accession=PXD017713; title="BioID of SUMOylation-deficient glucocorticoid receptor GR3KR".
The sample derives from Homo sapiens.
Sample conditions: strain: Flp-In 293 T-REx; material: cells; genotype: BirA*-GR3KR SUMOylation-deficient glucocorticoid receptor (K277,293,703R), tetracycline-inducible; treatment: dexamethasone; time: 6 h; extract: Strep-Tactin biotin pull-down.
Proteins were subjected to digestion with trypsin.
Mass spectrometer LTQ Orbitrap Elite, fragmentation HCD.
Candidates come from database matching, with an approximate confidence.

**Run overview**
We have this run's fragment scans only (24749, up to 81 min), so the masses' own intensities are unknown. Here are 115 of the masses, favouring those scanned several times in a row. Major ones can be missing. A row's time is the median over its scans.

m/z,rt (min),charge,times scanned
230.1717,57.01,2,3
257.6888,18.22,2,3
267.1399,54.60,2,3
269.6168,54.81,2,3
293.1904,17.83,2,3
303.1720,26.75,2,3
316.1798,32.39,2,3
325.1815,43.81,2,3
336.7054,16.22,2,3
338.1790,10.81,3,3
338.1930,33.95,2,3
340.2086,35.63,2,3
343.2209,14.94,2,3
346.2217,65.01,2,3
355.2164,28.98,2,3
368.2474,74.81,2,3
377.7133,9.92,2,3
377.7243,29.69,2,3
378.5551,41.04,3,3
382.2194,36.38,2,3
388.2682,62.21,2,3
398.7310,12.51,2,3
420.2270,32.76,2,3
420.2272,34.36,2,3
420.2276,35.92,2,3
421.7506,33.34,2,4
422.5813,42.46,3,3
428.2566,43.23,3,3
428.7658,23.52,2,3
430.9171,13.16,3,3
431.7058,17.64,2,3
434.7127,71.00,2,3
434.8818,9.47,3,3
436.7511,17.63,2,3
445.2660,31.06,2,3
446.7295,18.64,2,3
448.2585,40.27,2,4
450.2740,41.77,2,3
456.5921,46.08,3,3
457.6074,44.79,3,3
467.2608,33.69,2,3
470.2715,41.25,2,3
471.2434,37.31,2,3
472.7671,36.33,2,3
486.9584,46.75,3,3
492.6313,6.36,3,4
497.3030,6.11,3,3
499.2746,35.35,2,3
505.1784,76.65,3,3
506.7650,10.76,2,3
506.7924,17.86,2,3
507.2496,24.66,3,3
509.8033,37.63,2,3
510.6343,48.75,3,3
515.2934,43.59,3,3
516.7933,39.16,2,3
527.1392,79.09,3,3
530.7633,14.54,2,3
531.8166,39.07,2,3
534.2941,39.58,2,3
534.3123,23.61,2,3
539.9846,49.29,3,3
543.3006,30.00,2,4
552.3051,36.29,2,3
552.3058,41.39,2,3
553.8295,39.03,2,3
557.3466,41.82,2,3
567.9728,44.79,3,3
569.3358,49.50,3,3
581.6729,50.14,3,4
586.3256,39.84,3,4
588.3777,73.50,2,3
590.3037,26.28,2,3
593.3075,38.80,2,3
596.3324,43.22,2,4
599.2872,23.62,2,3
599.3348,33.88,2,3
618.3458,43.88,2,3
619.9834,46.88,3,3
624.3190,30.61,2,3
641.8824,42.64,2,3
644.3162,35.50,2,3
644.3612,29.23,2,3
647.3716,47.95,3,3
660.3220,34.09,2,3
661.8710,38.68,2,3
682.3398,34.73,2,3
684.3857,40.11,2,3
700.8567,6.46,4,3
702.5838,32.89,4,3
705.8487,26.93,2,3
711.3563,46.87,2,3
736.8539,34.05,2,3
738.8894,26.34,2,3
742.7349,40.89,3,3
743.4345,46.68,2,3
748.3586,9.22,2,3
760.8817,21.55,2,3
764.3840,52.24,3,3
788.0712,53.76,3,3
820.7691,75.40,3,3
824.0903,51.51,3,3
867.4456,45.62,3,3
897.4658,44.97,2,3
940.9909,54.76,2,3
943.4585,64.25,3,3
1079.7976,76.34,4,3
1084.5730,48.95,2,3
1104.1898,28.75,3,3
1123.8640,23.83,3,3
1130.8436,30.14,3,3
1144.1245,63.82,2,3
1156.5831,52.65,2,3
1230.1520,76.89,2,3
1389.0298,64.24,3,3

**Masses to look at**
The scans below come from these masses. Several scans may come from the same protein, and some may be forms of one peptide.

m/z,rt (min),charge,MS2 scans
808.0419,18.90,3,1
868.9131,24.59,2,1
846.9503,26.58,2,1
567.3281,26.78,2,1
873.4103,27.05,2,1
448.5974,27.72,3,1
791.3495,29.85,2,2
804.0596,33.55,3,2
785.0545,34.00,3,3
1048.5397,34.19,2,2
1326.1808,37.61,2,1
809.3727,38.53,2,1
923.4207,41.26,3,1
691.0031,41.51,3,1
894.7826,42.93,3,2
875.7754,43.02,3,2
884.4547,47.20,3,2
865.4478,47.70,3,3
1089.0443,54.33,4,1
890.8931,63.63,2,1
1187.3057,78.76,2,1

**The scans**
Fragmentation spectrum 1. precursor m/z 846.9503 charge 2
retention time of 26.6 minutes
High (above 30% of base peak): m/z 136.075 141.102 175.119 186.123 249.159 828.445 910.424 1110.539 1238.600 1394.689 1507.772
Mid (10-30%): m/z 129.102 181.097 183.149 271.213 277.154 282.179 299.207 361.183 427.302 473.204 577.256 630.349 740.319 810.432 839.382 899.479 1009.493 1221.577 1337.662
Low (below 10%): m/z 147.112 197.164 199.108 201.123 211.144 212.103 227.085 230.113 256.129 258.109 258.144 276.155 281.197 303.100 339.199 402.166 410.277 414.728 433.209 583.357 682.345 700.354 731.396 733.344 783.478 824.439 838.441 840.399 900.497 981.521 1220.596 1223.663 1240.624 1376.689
Suggested sequence: (cam)-KLGVQTVAVYSEADR (0.85); other (0.15)
Matched peaks: Imm-Y at 136.075, y_1 at 175.119, b_1 at 186.123, TV internal at 201.123, QT-H2O internal at 212.103, QT internal at 230.113, a_2 at 271.213, b_2-H2O at 281.197, b_2-NH3 at 282.179, b_2 at 299.207, b_3-NH3 at 339.199, y_3 at 361.183, y_5 at 577.256, b_5 at 583.357, y_6 at 740.319, b_7 at 783.478, precursor-NH3++ at 838.441, y_7 at 839.382, y_8 at 910.424, y_9 at 1009.493, y_10 at 1110.539, y_11-H2O at 1220.596, y_11-NH3 at 1221.577, y_11 at 1238.600, y_12 at 1337.662, y_13-H2O at 1376.689, y_13 at 1394.689, y_14 at 1507.772

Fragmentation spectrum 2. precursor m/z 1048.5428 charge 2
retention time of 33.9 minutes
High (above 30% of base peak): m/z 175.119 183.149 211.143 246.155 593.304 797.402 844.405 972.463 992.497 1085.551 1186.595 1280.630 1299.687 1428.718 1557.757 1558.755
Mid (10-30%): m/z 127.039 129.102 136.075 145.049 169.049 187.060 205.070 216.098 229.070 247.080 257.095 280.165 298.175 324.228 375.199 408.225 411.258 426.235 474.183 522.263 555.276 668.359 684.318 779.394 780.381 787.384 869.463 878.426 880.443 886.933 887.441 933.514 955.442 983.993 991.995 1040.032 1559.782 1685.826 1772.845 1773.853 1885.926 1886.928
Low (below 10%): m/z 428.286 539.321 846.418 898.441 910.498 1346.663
Suggested sequence: IPLSQEEITLQGH(cam)AFEAR (0.90)
Matched peaks: y_1 at 175.119, a_2 at 183.149, b_2 at 211.143, SQ internal at 216.098, y_2 at 246.155, PLS-H2O internal at 280.165, PLS internal at 298.175, b_3 at 324.228, y_3 at 375.199, b_4 at 411.258, PLSQ internal at 426.235, SQEE internal at 474.183, y_4 at 522.263, b_5 at 539.321, PLSQE internal at 555.276, y_5 at 593.304, b_6 at 668.359, PLSQEE internal at 684.318, y_13++ at 779.394, b_7-NH3 at 780.381, y_6 at 787.384, b_7 at 797.402, y_7 at 844.405, y_15-NH3++ at 878.426, y_15++ at 886.933, y_15++ M+1 at 887.441, b_8 at 910.498, y_8-NH3 at 955.442, y_8 at 972.463, y_17++ at 991.995, y_17++ M+1 at 992.497, precursor-NH3++ at 1040.032, y_9 at 1085.551, y_10 at 1186.595, y_11 at 1299.687, y_12 at 1428.718, y_13 at 1557.757, y_13 M+1 at 1558.755, y_14 at 1685.826, y_15 at 1772.845, y_15 M+1 at 1773.853, y_16 at 1885.926, y_16 M+1 at 1886.928

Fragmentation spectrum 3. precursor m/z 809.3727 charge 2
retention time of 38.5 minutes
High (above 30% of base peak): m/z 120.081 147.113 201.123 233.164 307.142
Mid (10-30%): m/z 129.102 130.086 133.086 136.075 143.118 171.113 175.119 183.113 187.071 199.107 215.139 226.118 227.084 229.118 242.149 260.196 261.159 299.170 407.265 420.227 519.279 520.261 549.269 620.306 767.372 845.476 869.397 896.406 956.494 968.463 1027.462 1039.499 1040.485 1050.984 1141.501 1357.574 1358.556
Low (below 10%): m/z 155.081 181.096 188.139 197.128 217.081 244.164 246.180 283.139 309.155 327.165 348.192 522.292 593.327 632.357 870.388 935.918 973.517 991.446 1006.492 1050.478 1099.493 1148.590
Suggested sequence: FLSENMEFAELC(cam)K (0.90)
Matched peaks: Imm-F at 120.081, y_1-H2O at 129.102, y_1-NH3 at 130.086, y_1 at 147.113, LS-H2O internal at 183.113, LS internal at 201.123, SE internal at 217.081, a_2 at 233.164, b_2 at 261.159, y_2 at 307.142, b_3 at 348.192, y_3 at 420.227, y_4 at 549.269, y_5 at 620.306, y_6 at 767.372, y_8 at 1027.462, y_9 at 1141.501, y_11 at 1357.574

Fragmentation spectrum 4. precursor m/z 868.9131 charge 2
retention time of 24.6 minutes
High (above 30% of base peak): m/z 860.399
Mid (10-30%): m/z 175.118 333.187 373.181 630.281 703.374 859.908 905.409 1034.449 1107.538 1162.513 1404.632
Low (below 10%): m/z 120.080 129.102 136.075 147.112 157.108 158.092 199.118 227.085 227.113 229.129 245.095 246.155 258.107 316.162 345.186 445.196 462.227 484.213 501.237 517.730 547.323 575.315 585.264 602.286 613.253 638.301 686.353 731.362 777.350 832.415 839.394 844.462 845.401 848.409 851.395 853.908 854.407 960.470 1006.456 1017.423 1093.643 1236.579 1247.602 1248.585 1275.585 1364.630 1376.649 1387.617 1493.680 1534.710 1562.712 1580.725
Suggested sequence: RSEQEFQEQLESAR (0.99)
Matched peaks: Imm-F at 120.080, y_1-H2O at 157.108, y_1-NH3 at 158.092, y_1 at 175.118, b_2-NH3 at 227.113, y_2-NH3 at 229.129, y_2 at 246.155, EQ internal at 258.107, y_3-NH3 at 316.162, y_3 at 333.187, a_3 at 345.186, b_3 at 373.181, y_4 at 462.227, b_4-NH3 at 484.213, b_4 at 501.237, b_8++ at 517.730, y_5 at 575.315, a_5 at 602.286, b_5-NH3 at 613.253, b_5 at 630.281, b_10++ at 638.301, y_6 at 703.374, b_6 at 777.350, y_7 at 832.415, precursor-H2O++ at 859.908, precursor-NH3++ at 860.399, b_7 at 905.409, y_8 at 960.470, a_8 at 1006.456, b_8-NH3 at 1017.423, b_8 at 1034.449, y_9 at 1107.538, b_9 at 1162.513, y_10 at 1236.579, a_10 at 1247.602, b_10 at 1275.585, y_11 at 1364.630, b_11-NH3 at 1387.617, b_11 at 1404.632, y_12 at 1493.680, a_13 at 1534.710, b_13 at 1562.712, y_13 at 1580.725

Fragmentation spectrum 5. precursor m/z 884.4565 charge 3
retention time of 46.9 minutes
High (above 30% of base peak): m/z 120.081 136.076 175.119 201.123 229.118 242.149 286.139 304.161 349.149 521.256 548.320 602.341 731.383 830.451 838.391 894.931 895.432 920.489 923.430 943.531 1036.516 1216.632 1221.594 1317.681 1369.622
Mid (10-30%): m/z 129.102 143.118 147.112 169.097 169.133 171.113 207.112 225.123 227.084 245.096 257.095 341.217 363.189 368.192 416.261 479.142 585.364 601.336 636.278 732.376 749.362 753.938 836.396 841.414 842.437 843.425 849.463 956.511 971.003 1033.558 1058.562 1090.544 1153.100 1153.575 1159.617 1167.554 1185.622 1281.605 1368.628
Suggested sequence: LQVEH(cam)PVTEMITGTDLVEWQLR (0.60); LQVE(cam)HPVTEMITGTDLVEWQLR (0.05); LQVEHPVTE(cam)MITGTDLVEWQLR (0.05); other (0.30)
Matched peaks for the leading candidate: y_1 at 175.119, b_2-NH3 at 225.123, b_2 at 242.149, b_3 at 341.217, y_3 at 416.261, y_4 at 602.341, y_5 at 731.383, y_6 at 830.451, y_7 at 943.531, y_8 at 1058.562, b_9 at 1090.544, y_9 at 1159.617, y_10 at 1216.632, b_10 at 1221.594, y_11 at 1317.681

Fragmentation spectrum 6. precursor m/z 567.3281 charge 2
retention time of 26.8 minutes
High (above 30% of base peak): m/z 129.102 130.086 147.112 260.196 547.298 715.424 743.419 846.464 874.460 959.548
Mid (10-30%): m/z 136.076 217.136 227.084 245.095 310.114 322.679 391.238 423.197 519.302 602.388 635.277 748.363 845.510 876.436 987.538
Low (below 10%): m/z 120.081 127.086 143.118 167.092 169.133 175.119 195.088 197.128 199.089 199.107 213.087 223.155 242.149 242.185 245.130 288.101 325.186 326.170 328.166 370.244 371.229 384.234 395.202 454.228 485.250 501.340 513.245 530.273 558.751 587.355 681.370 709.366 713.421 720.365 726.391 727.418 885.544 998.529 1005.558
Suggested sequence: (cam)-RIGYPVMIK (0.65); other (0.35)
Matched peaks: y_1-H2O at 129.102, y_1-NH3 at 130.086, Imm-Y at 136.076, y_1 at 147.112, PV-CO internal at 169.133, PV internal at 197.128, MI-CO internal at 217.136, y_2-H2O at 242.185, MI internal at 245.130, y_2 at 260.196, b_5++ at 322.679, PVM internal at 328.166, b_3 at 384.234, y_3 at 391.238, a_4 at 519.302, b_4-NH3 at 530.273, b_4 at 547.298, y_5 at 587.355, a_6 at 715.424, b_6-NH3 at 726.391, b_6 at 743.419, a_7 at 846.464, b_7 at 874.460, a_8 at 959.548, b_8 at 987.538

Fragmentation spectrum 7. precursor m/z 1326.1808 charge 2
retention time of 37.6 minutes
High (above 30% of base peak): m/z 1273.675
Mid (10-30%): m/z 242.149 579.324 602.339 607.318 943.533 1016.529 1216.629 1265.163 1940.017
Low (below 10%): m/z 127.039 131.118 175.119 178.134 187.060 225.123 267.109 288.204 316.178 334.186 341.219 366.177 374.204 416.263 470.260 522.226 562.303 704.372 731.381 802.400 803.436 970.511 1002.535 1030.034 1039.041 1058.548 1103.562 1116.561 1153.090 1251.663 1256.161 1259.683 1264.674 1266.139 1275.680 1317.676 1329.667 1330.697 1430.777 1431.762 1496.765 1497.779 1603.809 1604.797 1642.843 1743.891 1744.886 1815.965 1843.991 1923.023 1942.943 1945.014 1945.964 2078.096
Suggested sequence: no confident match

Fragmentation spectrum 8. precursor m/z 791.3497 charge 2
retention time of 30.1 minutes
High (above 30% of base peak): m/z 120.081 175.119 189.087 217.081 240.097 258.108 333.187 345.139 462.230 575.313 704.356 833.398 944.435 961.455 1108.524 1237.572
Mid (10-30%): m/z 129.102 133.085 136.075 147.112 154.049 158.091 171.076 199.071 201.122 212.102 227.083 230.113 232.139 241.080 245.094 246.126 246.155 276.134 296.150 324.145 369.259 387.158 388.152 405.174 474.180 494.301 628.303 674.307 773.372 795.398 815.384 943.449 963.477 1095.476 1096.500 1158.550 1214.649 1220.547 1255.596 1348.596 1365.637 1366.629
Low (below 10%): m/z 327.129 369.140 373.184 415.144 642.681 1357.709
Against scan 4, this peptide measures about 155.13 Da lighter. Shared peaks include that scan's y_1, y_2, y_3, y_4 and y_5.
Suggested sequence: SEQEFQEQ(deam)LESAR (0.99)
Matched peaks: Imm-F at 120.081, y_1-NH3 at 158.091, y_1 at 175.119, a_2 at 189.087, b_2-H2O at 199.071, b_2 at 217.081, EQ-CO internal at 230.113, EQ-H2O internal at 240.097, y_2 at 246.155, EQ internal at 258.108, FQ internal at 276.134, b_3-H2O at 327.129, y_3 at 333.187, b_3 at 345.139, QEF internal at 405.174, y_4 at 462.230, b_4 at 474.180, y_5 at 575.313, y_11-H2O++ at 674.307, y_6 at 704.356, y_7-H2O at 815.384, y_7 at 833.398, y_8-H2O at 943.449, y_8-NH3 at 944.435, y_8 at 961.455, y_9 at 1108.524, y_10-NH3 at 1220.547, y_10 at 1237.572, y_11-NH3 at 1348.596, y_11 at 1365.637, y_11 M+1 at 1366.629

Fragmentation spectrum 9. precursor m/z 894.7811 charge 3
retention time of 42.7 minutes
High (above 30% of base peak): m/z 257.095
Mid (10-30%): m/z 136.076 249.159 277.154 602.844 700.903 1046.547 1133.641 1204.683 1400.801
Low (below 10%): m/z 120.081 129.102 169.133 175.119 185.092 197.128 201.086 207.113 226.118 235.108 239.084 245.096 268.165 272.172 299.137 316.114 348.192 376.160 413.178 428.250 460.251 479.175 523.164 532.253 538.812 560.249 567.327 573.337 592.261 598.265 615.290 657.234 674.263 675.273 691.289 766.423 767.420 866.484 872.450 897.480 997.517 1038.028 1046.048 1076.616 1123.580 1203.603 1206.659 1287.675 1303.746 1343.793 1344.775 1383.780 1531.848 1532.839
Suggested sequence: IYAEDPSNNFMPVAGPLVH(cam)LSTPR (0.90)
Matched peaks: Imm-F at 120.081, Imm-Y at 136.076, PV-CO internal at 169.133, y_1 at 175.119, PS internal at 185.092, PV internal at 197.128, AE internal at 201.086, YA-CO internal at 207.113, AGP internal at 226.118, YA internal at 235.108, a_2 at 249.159, PVA internal at 268.165, y_2 at 272.172, b_2 at 277.154, PSN internal at 299.137, AED internal at 316.114, b_3 at 348.192, NNF internal at 376.160, PSNN internal at 413.178, y_4 at 460.251, YAED internal at 479.175, y_9++ at 538.812, PSNNF internal at 560.249, y_10++ at 567.327, y_5 at 573.337, b_5 at 592.261, y_11++ at 602.844, PSNNFM internal at 691.289, y_13++ at 700.903, y_14++ at 766.423, y_6 at 767.420, y_7 at 866.484, y_18++ at 997.517, y_19++ at 1046.048, y_19++ M+1 at 1046.547, y_9 at 1076.616, y_10 at 1133.641, y_22++ at 1203.603, y_11 at 1204.683, y_12 at 1303.746, y_13-NH3 at 1383.780, y_13 at 1400.801, y_14 at 1531.848, y_14 M+1 at 1532.839

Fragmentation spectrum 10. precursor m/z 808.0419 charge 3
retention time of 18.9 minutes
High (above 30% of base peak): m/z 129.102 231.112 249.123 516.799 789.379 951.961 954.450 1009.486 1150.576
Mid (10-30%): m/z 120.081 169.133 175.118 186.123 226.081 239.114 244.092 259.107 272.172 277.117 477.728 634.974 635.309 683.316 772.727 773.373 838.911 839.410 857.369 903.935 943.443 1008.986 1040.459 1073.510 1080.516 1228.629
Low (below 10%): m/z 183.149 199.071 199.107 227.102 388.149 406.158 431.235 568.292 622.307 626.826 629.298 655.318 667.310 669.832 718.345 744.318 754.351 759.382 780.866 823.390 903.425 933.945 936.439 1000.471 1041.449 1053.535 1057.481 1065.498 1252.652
Suggested sequence: EFENPEVPREDQQQQHQQR (0.99)
Matched peaks: Imm-F at 120.081, y_1 at 175.118, a_2 at 249.123, b_2-H2O at 259.107, b_2 at 277.117, b_3-H2O at 388.149, b_3 at 406.158, y_3 at 431.235, y_4 at 568.292, PREDQQ internal at 754.351, y_12-NH3++ at 780.866, y_12++ at 789.379, y_13++ at 838.911, y_13++ M+1 at 839.410, y_14++ at 903.425, y_14++ M+1 at 903.935, y_15-NH3++ at 943.443, y_15++ at 951.961, y_16-NH3++ at 1000.471, y_16++ at 1008.986, y_16++ M+1 at 1009.486, y_17++ at 1073.510, y_8 at 1080.516

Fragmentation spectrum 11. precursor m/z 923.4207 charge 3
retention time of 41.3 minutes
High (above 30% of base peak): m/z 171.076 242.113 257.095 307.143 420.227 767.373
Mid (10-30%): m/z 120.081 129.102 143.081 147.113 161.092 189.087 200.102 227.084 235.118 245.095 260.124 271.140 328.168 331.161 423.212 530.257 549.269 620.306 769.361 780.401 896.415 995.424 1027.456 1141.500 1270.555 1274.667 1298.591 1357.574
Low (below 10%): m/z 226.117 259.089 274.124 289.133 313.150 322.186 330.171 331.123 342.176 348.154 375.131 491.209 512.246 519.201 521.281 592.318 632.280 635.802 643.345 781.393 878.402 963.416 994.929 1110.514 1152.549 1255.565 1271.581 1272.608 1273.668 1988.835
Compared with scan 3, the neutral mass is about 1150.51 Da heavier. The peaks in common include that scan's y_2, y_3, y_4, y_5, y_6, y_8, y_9 and y_11.
Suggested sequence: TSAAQAIHPGC(cam)GFLSENMEFAELC(cam)K (0.99)
Matched peaks: Imm-F at 120.081, y_1-H2O at 129.102, AA internal at 143.081, y_1 at 147.113, a_2 at 161.092, b_2-H2O at 171.076, b_2 at 189.087, AQ internal at 200.102, HP internal at 235.118, b_3-H2O at 242.113, b_3 at 260.124, AAQ internal at 271.140, LC(cam) internal at 274.124, y_2-H2O at 289.133, y_2 at 307.143, b_4-H2O at 313.150, AIH internal at 322.186, SEN internal at 331.123, b_4 at 331.161, AAQA internal at 342.176, EFA internal at 348.154, ENM internal at 375.131, y_3 at 420.227, b_6-H2O at 512.246, PGC(cam)GF internal at 519.201, b_6 at 530.257, y_4 at 549.269, y_5 at 620.306, PGC(cam)GFL internal at 632.280, b_7 at 643.345, y_6 at 767.373, b_8 at 780.401, y_7-H2O at 878.402, y_7 at 896.415, y_17++ at 994.929, y_17++ M+1 at 995.424, y_8 at 1027.456, y_9 at 1141.500, b_13 at 1298.591, y_11 at 1357.574, y_17 at 1988.835

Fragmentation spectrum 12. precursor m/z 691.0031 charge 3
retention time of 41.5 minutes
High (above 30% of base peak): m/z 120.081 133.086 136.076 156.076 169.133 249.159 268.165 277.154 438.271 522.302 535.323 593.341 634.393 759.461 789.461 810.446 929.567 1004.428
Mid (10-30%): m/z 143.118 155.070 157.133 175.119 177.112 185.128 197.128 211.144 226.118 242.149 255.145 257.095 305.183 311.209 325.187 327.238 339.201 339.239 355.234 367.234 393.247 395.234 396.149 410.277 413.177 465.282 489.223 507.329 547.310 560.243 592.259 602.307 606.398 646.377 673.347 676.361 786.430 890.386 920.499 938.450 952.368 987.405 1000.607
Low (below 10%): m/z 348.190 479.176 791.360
Compared with scan 9, the neutral mass is about 611.33 Da lighter. Recurring here: scan 9's b_2, b_3 and b_5. Moved by the same mass: scan 9's y_7 to 255.145 (y_2 here), y_9 to 465.282 (y_4 here), y_10 to 522.302 (y_5 here), y_11 to 593.341 (y_6 here), y_13 to 789.461 (y_8 here).
Suggested sequence: IYAEDPSNNFMPVAGPLVH (0.99)
Matched peaks: Imm-F at 120.081, Imm-Y at 136.076, y_1 at 156.076, AGP internal at 226.118, a_2 at 249.159, y_2 at 255.145, PVA internal at 268.165, b_2 at 277.154, PVAG internal at 325.187, AGPL internal at 339.201, b_3 at 348.190, GPLV internal at 367.234, y_8++ at 395.234, PSNN internal at 413.177, y_4 at 465.282, YAED internal at 479.176, y_5 at 522.302, PVAGPL internal at 535.323, PSNNF internal at 560.243, b_5 at 592.259, y_6 at 593.341, y_8 at 789.461, b_8 at 890.386, y_9 at 920.499, b_9-NH3 at 987.405, b_9 at 1004.428

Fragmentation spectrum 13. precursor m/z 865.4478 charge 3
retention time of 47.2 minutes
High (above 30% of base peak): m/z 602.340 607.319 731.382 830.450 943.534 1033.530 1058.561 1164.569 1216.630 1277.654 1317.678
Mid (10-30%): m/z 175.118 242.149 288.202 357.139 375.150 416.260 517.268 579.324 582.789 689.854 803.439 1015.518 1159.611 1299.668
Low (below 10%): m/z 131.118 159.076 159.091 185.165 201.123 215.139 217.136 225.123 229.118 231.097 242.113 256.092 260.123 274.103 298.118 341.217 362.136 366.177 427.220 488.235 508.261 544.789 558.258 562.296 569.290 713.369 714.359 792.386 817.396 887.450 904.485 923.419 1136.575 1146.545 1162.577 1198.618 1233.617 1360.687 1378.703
Suggested sequence: LQVEHPVTEMITGTDLVEWQLR (0.99)
Matched peaks: TG internal at 159.076, Imm-W at 159.091, y_1 at 175.118, VT internal at 201.123, IT internal at 215.139, b_2-NH3 at 225.123, VE internal at 229.118, TE internal at 231.097, TGT-H2O internal at 242.113, b_2 at 242.149, GTD-H2O internal at 256.092, TGT internal at 260.123, GTD internal at 274.103, y_2 at 288.202, b_3 at 341.217, TEM internal at 362.136, VEH internal at 366.177, TGTD internal at 375.150, y_3 at 416.260, PVTE internal at 427.220, b_9-H2O++ at 508.261, b_9++ at 517.268, PVTEM internal at 558.258, a_5 at 579.324, b_10++ at 582.789, y_4 at 602.340, b_5 at 607.319, b_12++ at 689.854, y_5-H2O at 713.369, y_5-NH3 at 714.359, y_5 at 731.382, b_7 at 803.439, b_15-H2O++ at 817.396, y_6 at 830.450, b_8 at 904.485, y_7 at 943.534, b_9-H2O at 1015.518, b_9 at 1033.530, y_8 at 1058.561, a_10 at 1136.575, y_9 at 1159.611, b_10 at 1164.569, y_10-H2O at 1198.618, y_10 at 1216.630, b_11 at 1277.654, y_11-H2O at 1299.668, y_11 at 1317.678, b_12-H2O at 1360.687, b_12 at 1378.703

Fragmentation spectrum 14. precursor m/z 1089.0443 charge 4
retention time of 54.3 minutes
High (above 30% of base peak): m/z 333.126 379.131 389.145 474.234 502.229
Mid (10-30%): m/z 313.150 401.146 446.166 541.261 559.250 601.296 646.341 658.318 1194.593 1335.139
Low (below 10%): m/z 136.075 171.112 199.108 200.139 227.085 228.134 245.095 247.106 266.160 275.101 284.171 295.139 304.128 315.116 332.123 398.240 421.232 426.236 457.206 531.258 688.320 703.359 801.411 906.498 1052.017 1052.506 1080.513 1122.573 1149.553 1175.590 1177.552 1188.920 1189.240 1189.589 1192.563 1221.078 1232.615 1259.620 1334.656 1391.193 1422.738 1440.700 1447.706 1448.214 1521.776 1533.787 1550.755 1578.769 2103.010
Suggested sequence: QYNIVGLHTNIDFLLN(deam)LSGHPEFEAGNVHTDFIPQHHK (0.40); QYNIVGLHTNIDFLLNLSGHPEFEAGNVHTDFIPQHHK via the M+1 peak (0.25); QYNIVGLHTNIDFLLNLSGHPEFEAGN(deam)VHTDFIPQHHK (0.05); Q(deam)YNIVGLHTNIDFLLNLSGHPEFEAGNVHTDFIPQHHK (0.05); other (0.25)
Matched peaks for the leading candidate: Imm-Y at 136.075, y_2-H2O at 266.160, b_2-NH3 at 275.101, y_2 at 284.171, b_3-NH3 at 389.145, y_3 at 421.232, b_4-NH3 at 502.229, b_5-NH3 at 601.296, y_5 at 646.341, b_6-NH3 at 658.318, y_7 at 906.498, y_18++ at 1052.017, y_9 at 1122.573, y_31+++ at 1189.240, y_21++ at 1192.563, y_10 at 1259.620, y_27++ at 1550.755, y_18 at 2103.010

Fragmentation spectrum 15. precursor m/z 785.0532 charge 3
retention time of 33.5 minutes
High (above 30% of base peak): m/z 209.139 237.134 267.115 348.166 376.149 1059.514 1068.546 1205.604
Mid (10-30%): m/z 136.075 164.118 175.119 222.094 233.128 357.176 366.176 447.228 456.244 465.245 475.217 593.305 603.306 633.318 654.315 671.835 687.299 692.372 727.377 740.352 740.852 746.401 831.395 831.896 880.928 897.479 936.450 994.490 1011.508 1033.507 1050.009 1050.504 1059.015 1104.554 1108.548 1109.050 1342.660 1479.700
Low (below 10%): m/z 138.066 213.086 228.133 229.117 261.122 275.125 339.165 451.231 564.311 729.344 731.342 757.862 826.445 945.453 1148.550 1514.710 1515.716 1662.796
Suggested sequence: HVEVQVFGDHHGNAVYLFER (0.99)
Matched peaks: Imm-Y at 136.075, y_1 at 175.119, a_2 at 209.139, VQ internal at 228.133, VE internal at 229.117, b_4++ at 233.128, b_2 at 237.134, HH internal at 275.125, EVQ-H2O internal at 339.165, b_3-H2O at 348.166, EVQ internal at 357.176, b_3 at 366.176, y_3 at 451.231, VEVQ internal at 456.244, b_4 at 465.245, y_4 at 564.311, b_5 at 593.305, y_10++ at 603.306, y_11++ at 671.835, b_6 at 692.372, y_5 at 727.377, y_12++ at 729.344, y_13++ at 757.862, y_6 at 826.445, y_14++ at 831.395, y_14++ M+1 at 831.896, y_15++ at 880.928, y_7 at 897.479, y_16-NH3++ at 936.450, y_17++ at 994.490, y_18-H2O++ at 1050.009, y_18-NH3++ at 1050.504, y_18++ at 1059.015, y_18++ M+1 at 1059.514, y_9 at 1068.546, y_19++ at 1108.548, y_19++ M+1 at 1109.050, b_10 at 1148.550, y_10 at 1205.604, y_11 at 1342.660, y_13 at 1514.710, y_13 M+1 at 1515.716

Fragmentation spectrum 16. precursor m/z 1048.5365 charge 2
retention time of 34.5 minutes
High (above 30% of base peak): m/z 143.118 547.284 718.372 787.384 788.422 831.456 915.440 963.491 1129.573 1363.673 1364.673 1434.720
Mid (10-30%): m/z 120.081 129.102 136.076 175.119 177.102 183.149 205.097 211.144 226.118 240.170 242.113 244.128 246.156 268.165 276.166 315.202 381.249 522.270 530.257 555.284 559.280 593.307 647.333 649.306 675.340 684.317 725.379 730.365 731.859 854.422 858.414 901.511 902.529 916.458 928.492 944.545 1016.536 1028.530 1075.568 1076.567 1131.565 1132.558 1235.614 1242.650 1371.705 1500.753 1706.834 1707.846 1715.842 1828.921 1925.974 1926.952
Same precursor as scan 2. A modification may sit on another residue here, which would move the fragments between the two sites. Recurring here: scan 2's y_1, y_2, y_4 and y_5.
Suggested sequence: (cam)-IPLSQEEITLQGHAFEAR (0.85); other (0.15)
Matched peaks: Imm-F at 120.081, a_1 at 143.118, y_1 at 175.119, a_2 at 240.170, y_2 at 246.156, b_2 at 268.165, b_3 at 381.249, y_4 at 522.270, y_5 at 593.307, PLSQEE internal at 684.317, b_6 at 725.379, y_6 at 730.365, y_7 at 787.384, b_7 at 854.422, y_15++ at 858.414, y_8 at 915.440, y_17++ at 963.491, y_9 at 1028.530, y_10 at 1129.573, y_11 at 1242.650, y_12 at 1371.705, y_13 at 1500.753, y_15 at 1715.842, y_16 at 1828.921, y_17 at 1925.974

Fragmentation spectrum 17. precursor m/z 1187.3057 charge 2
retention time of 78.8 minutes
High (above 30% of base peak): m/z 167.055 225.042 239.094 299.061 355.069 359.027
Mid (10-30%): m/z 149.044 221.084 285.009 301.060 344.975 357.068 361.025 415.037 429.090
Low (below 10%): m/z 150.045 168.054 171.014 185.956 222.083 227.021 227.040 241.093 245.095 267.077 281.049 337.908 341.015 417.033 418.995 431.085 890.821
Suggested sequence: unassigned

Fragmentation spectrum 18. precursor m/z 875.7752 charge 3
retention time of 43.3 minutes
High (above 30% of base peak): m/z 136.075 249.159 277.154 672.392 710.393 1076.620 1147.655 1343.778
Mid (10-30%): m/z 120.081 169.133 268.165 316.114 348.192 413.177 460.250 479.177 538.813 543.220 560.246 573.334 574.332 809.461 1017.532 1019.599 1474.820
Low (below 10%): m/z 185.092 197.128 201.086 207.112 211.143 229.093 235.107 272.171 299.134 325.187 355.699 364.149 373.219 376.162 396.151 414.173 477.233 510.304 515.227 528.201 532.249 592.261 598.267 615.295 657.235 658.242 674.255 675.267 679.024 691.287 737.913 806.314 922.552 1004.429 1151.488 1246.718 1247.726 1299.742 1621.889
Compared with scan 9, the neutral mass is about 57.02 Da lighter. The peaks in common include scan 9's b_2, b_3, b_5, y_2, y_4 and y_5. Shifted by that mass, divided by the ion's charge: scan 9's y_6 to 710.393, y_7 to 809.461, y_9 to 1019.599, y_9++ to 510.304, y_10 to 1076.620.
Suggested sequence: IYAEDPSNNFMPVAGPLVHLSTPR (0.99)
Matched peaks: Imm-F at 120.081, Imm-Y at 136.075, PV-CO internal at 169.133, PS internal at 185.092, PV internal at 197.128, AE internal at 201.086, YA-CO internal at 207.112, PL internal at 211.143, NN internal at 229.093, YA internal at 235.107, a_2 at 249.159, PVA internal at 268.165, y_2 at 272.171, b_2 at 277.154, PSN internal at 299.134, AED internal at 316.114, PVAG internal at 325.187, b_3 at 348.192, y_6++ at 355.699, YAE internal at 364.149, y_3 at 373.219, NNF internal at 376.162, PSNN internal at 413.177, y_4 at 460.250, b_4 at 477.233, YAED internal at 479.177, y_9++ at 510.304, y_10++ at 538.813, PSNNF internal at 560.246, y_5 at 573.334, y_11++ at 574.332, b_5 at 592.261, y_13++ at 672.392, PSNNFM internal at 691.287, y_6 at 710.393, y_14++ at 737.913, y_7 at 809.461, y_8 at 922.552, b_9 at 1004.429, y_19++ at 1017.532, y_9 at 1019.599, y_10 at 1076.620, y_11 at 1147.655, b_10 at 1151.488, y_12 at 1246.718, y_12 M+1 at 1247.726, y_13 at 1343.778, y_14 at 1474.820, y_15 at 1621.889

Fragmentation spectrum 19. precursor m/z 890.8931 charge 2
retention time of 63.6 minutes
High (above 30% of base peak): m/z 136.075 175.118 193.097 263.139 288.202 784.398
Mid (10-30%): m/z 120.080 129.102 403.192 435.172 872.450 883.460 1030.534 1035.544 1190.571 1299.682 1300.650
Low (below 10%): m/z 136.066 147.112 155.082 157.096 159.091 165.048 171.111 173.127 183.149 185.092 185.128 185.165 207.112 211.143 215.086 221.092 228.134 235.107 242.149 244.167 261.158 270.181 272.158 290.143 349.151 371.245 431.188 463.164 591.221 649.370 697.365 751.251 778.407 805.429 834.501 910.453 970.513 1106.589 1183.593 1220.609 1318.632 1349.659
Suggested sequence: (pyro)-QMGYQC(cam)FVSFFDLR (0.99)
Matched peaks: Imm-F at 120.080, Imm-Y at 136.075, y_1 at 175.118, GY-CO internal at 193.097, SF-CO internal at 207.112, a_2 at 215.086, GY internal at 221.092, SF internal at 235.107, y_2 at 288.202, GYQ internal at 349.151, a_4 at 435.172, b_4 at 463.164, b_5 at 591.221, y_5 at 697.365, b_6 at 751.251, y_6 at 784.398, y_7 at 883.460, y_8 at 1030.534, y_9 at 1190.571, y_10 at 1318.632

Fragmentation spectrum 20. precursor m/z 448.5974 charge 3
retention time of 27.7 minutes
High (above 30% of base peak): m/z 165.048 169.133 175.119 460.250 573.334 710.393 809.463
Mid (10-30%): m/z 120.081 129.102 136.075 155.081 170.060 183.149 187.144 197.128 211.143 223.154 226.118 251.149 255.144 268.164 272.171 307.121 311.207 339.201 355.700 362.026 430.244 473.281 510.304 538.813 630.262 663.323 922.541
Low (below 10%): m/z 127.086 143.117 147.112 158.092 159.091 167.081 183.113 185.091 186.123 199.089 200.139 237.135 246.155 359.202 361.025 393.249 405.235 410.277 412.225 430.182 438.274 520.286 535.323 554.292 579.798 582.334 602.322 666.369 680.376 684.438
Relative to scan 18, this peptide measures about 1281.53 Da lighter. The peaks in common include scan 18's y_4, y_5, y_6, y_6++, y_7, y_8, y_9++ and y_10++.
Suggested sequence: PVAGPLVHLSTPR (0.99)
Matched peaks: GP-CO internal at 127.086, GP internal at 155.081, y_1-NH3 at 158.092, a_2 at 169.133, y_1 at 175.119, PL-CO internal at 183.149, b_2 at 197.128, PL internal at 211.143, HL-CO internal at 223.154, AGP internal at 226.118, VH internal at 237.135, HL internal at 251.149, y_2-NH3 at 255.144, b_3 at 268.164, y_2 at 272.171, AGPL internal at 339.201, y_6++ at 355.700, y_7++ at 405.235, y_4 at 460.250, y_9++ at 510.304, b_6 at 535.323, y_10++ at 538.813, y_5 at 573.334, y_6 at 710.393, y_7 at 809.463, y_8 at 922.541

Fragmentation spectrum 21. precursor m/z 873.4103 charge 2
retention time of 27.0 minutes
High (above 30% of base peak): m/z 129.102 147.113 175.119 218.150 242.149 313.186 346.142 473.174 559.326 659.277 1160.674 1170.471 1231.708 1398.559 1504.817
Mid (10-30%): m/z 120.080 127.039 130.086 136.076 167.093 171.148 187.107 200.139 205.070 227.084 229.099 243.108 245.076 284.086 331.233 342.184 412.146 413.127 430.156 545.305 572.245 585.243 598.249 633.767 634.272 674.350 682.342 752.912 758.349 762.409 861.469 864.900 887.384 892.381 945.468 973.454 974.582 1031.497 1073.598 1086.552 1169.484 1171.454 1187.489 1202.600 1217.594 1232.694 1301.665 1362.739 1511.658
Suggested sequence: QGDEVSVH(cam)YDPMIAK (0.75); other (0.25)
Matched peaks: y_1-H2O at 129.102, y_1-NH3 at 130.086, Imm-Y at 136.076, y_1 at 147.113, VS internal at 187.107, y_2-H2O at 200.139, y_2 at 218.150, PM internal at 229.099, DE internal at 245.076, b_3-NH3 at 284.086, y_3 at 331.233, PMI internal at 342.184, b_4-H2O at 412.146, b_4-NH3 at 413.127, b_4 at 430.156, H(cam)YD internal at 473.174, y_5 at 559.326, VH(cam)YD internal at 572.245, b_10-H2O++ at 585.243, b_6-H2O at 598.249, b_11-H2O++ at 633.767, b_11-H2O++ M+1 at 634.272, y_6 at 674.350, precursor-NH3++ at 864.900, b_8-NH3 at 892.381, y_8 at 1031.497, b_10-H2O at 1169.484, b_10-NH3 at 1170.471, b_10 at 1187.489, y_10 at 1217.594, b_12-NH3 at 1398.559

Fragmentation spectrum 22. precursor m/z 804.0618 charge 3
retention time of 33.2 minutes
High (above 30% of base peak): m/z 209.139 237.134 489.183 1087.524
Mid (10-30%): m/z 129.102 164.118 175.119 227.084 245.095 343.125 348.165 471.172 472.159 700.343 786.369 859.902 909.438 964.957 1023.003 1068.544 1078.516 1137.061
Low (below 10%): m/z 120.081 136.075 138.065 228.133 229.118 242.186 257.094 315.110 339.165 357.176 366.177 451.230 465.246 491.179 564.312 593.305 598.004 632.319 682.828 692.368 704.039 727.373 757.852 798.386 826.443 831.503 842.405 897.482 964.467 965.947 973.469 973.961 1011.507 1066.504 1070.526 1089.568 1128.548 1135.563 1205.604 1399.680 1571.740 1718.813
Compared with scan 15, the neutral mass is about 57.03 Da heavier. Shared peaks include scan 15's y_1, y_3, y_4, y_5, y_6, y_7, y_9 and y_10. Moved by the same mass, divided by the ion's charge: that scan's y_11 to 1399.680, y_11++ to 700.343, y_12++ to 757.852, y_13 to 1571.740, y_13++ to 786.369.
Suggested sequence: HVEVQVFGDH(cam)HGNAVYLFER (0.70); other (0.30)
Matched peaks: Imm-F at 120.081, Imm-Y at 136.075, y_1 at 175.119, a_2 at 209.139, VQ internal at 228.133, VE internal at 229.118, b_2 at 237.134, EVQ-H2O internal at 339.165, b_3-H2O at 348.165, EVQ internal at 357.176, b_3 at 366.177, y_3 at 451.230, b_4 at 465.246, y_4 at 564.312, b_5 at 593.305, b_6 at 692.368, y_11++ at 700.343, y_5 at 727.373, y_12++ at 757.852, y_13++ at 786.369, precursor-NH3+++ at 798.386, y_6 at 826.443, b_15++ at 842.405, y_14++ at 859.902, y_7 at 897.482, y_15++ at 909.438, y_16-H2O++ at 964.467, y_16-NH3++ at 964.957, y_16++ at 973.469, y_17++ at 1023.003, y_9 at 1068.544, y_18-H2O++ at 1078.516, y_18++ at 1087.524, y_19-NH3++ at 1128.548, y_19++ at 1137.061, y_10 at 1205.604, y_11 at 1399.680, y_13 at 1571.740, y_14 at 1718.813

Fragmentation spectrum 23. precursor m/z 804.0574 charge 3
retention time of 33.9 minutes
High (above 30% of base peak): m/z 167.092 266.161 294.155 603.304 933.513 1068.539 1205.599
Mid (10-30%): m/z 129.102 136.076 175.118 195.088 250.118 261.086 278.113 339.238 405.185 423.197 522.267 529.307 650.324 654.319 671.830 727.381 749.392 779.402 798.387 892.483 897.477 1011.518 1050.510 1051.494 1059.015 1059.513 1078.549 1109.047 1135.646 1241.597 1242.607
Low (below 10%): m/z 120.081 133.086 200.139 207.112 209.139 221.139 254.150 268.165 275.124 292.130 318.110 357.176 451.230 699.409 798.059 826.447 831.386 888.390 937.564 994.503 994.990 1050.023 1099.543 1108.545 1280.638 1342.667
Against scan 15, this peptide measures about 57.01 Da heavier. The peaks in common include scan 15's y_9, y_10, y_10++, y_11, y_14++, y_17++, y_18++ and y_19++. Moved by the same mass: that scan's b_2 to 294.155, b_3 to 423.197, b_4 to 522.267, b_5 to 650.324, b_6 to 749.392.
Suggested sequence: H(cam)VEVQVFGDHHGNAVYLFER (0.55); (cam)-HVEVQVFGDHHGNAVYLFER (0.35)
Matched peaks for the leading candidate: Imm-F at 120.081, Imm-Y at 136.076, a_1 at 167.092, y_1 at 175.118, HG internal at 195.088, a_2 at 266.161, HH internal at 275.124, b_2 at 294.155, EVQ internal at 357.176, b_3-H2O at 405.185, b_3 at 423.197, y_3 at 451.230, b_4 at 522.267, y_10++ at 603.304, b_5 at 650.324, b_11++ at 671.830, y_5 at 727.381, b_6 at 749.392, precursor-H2O+++ at 798.059, precursor-NH3+++ at 798.387, y_6 at 826.447, y_14++ at 831.386, y_7 at 897.477, y_17++ at 994.503, y_8 at 1011.518, y_18-H2O++ at 1050.023, b_9-H2O at 1050.510, b_9-NH3 at 1051.494, y_18++ at 1059.015, y_18++ M+1 at 1059.513, y_9 at 1068.539, y_19-H2O++ at 1099.543, y_19++ at 1108.545, y_19++ M+1 at 1109.047, y_10 at 1205.599, y_11 at 1342.667

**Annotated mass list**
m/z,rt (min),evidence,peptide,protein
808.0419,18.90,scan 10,EFENPEVPREDQQQQHQQR,RAD21
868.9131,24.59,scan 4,RSEQEFQEQLESAR,MCCC1
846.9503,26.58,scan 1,(cam)-KLGVQTVAVYSEADR,MCCC1
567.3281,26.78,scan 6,(cam)-RIGYPVMIK (uncertain),"MCCC1, if the peptide is right"
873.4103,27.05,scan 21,QGDEVSVH(cam)YDPMIAK (uncertain),"MCCC1, if the peptide is right"
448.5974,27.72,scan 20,PVAGPLVHLSTPR,MCCC1
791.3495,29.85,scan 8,SEQEFQEQ(deam)LESAR,MCCC1
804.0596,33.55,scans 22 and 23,HVEVQVFGDH(cam)HGNAVYLFER (uncertain),"MCCC1, if the peptide is right"
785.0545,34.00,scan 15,HVEVQVFGDHHGNAVYLFER,MCCC1
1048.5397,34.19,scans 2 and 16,IPLSQEEITLQGH(cam)AFEAR,MCCC1
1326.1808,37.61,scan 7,unassigned,-
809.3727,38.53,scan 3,FLSENMEFAELC(cam)K,MCCC1
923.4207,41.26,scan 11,TSAAQAIHPGC(cam)GFLSENMEFAELC(cam)K,MCCC1
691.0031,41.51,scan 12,IYAEDPSNNFMPVAGPLVH,MCCC1
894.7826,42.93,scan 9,IYAEDPSNNFMPVAGPLVH(cam)LSTPR,MCCC1
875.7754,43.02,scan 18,IYAEDPSNNFMPVAGPLVHLSTPR,MCCC1
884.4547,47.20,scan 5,LQVEH(cam)PVTEMITGTDLVEWQLR (uncertain),"MCCC1, if the peptide is right"
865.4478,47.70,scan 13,LQVEHPVTEMITGTDLVEWQLR,MCCC1
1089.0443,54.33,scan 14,QYNIVGLHTNIDFLLN(deam)LSGHPEFEAGNVHTDFIPQHHK (only a guess),"MCCC1, if the peptide is right"
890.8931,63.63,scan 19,(pyro)-QMGYQC(cam)FVSFFDLR,EIF3I
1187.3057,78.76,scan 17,unassigned,-

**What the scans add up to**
- Scans 1, 2, 3, 4, 8, 9, 11, 12, 13, 15, 16, 18, 20 and 23: 11 peptides of Methylcrotonoyl-CoA carboxylase subunit alpha, mitochondrial (MCCC1, Q96RQ3). These scans cover residues 70-84, 119-143, 219-232, 255-274, 340-361 and 368-409 of its 725 residues. Scans 5, 6, 14, 21 and 22 may belong here too.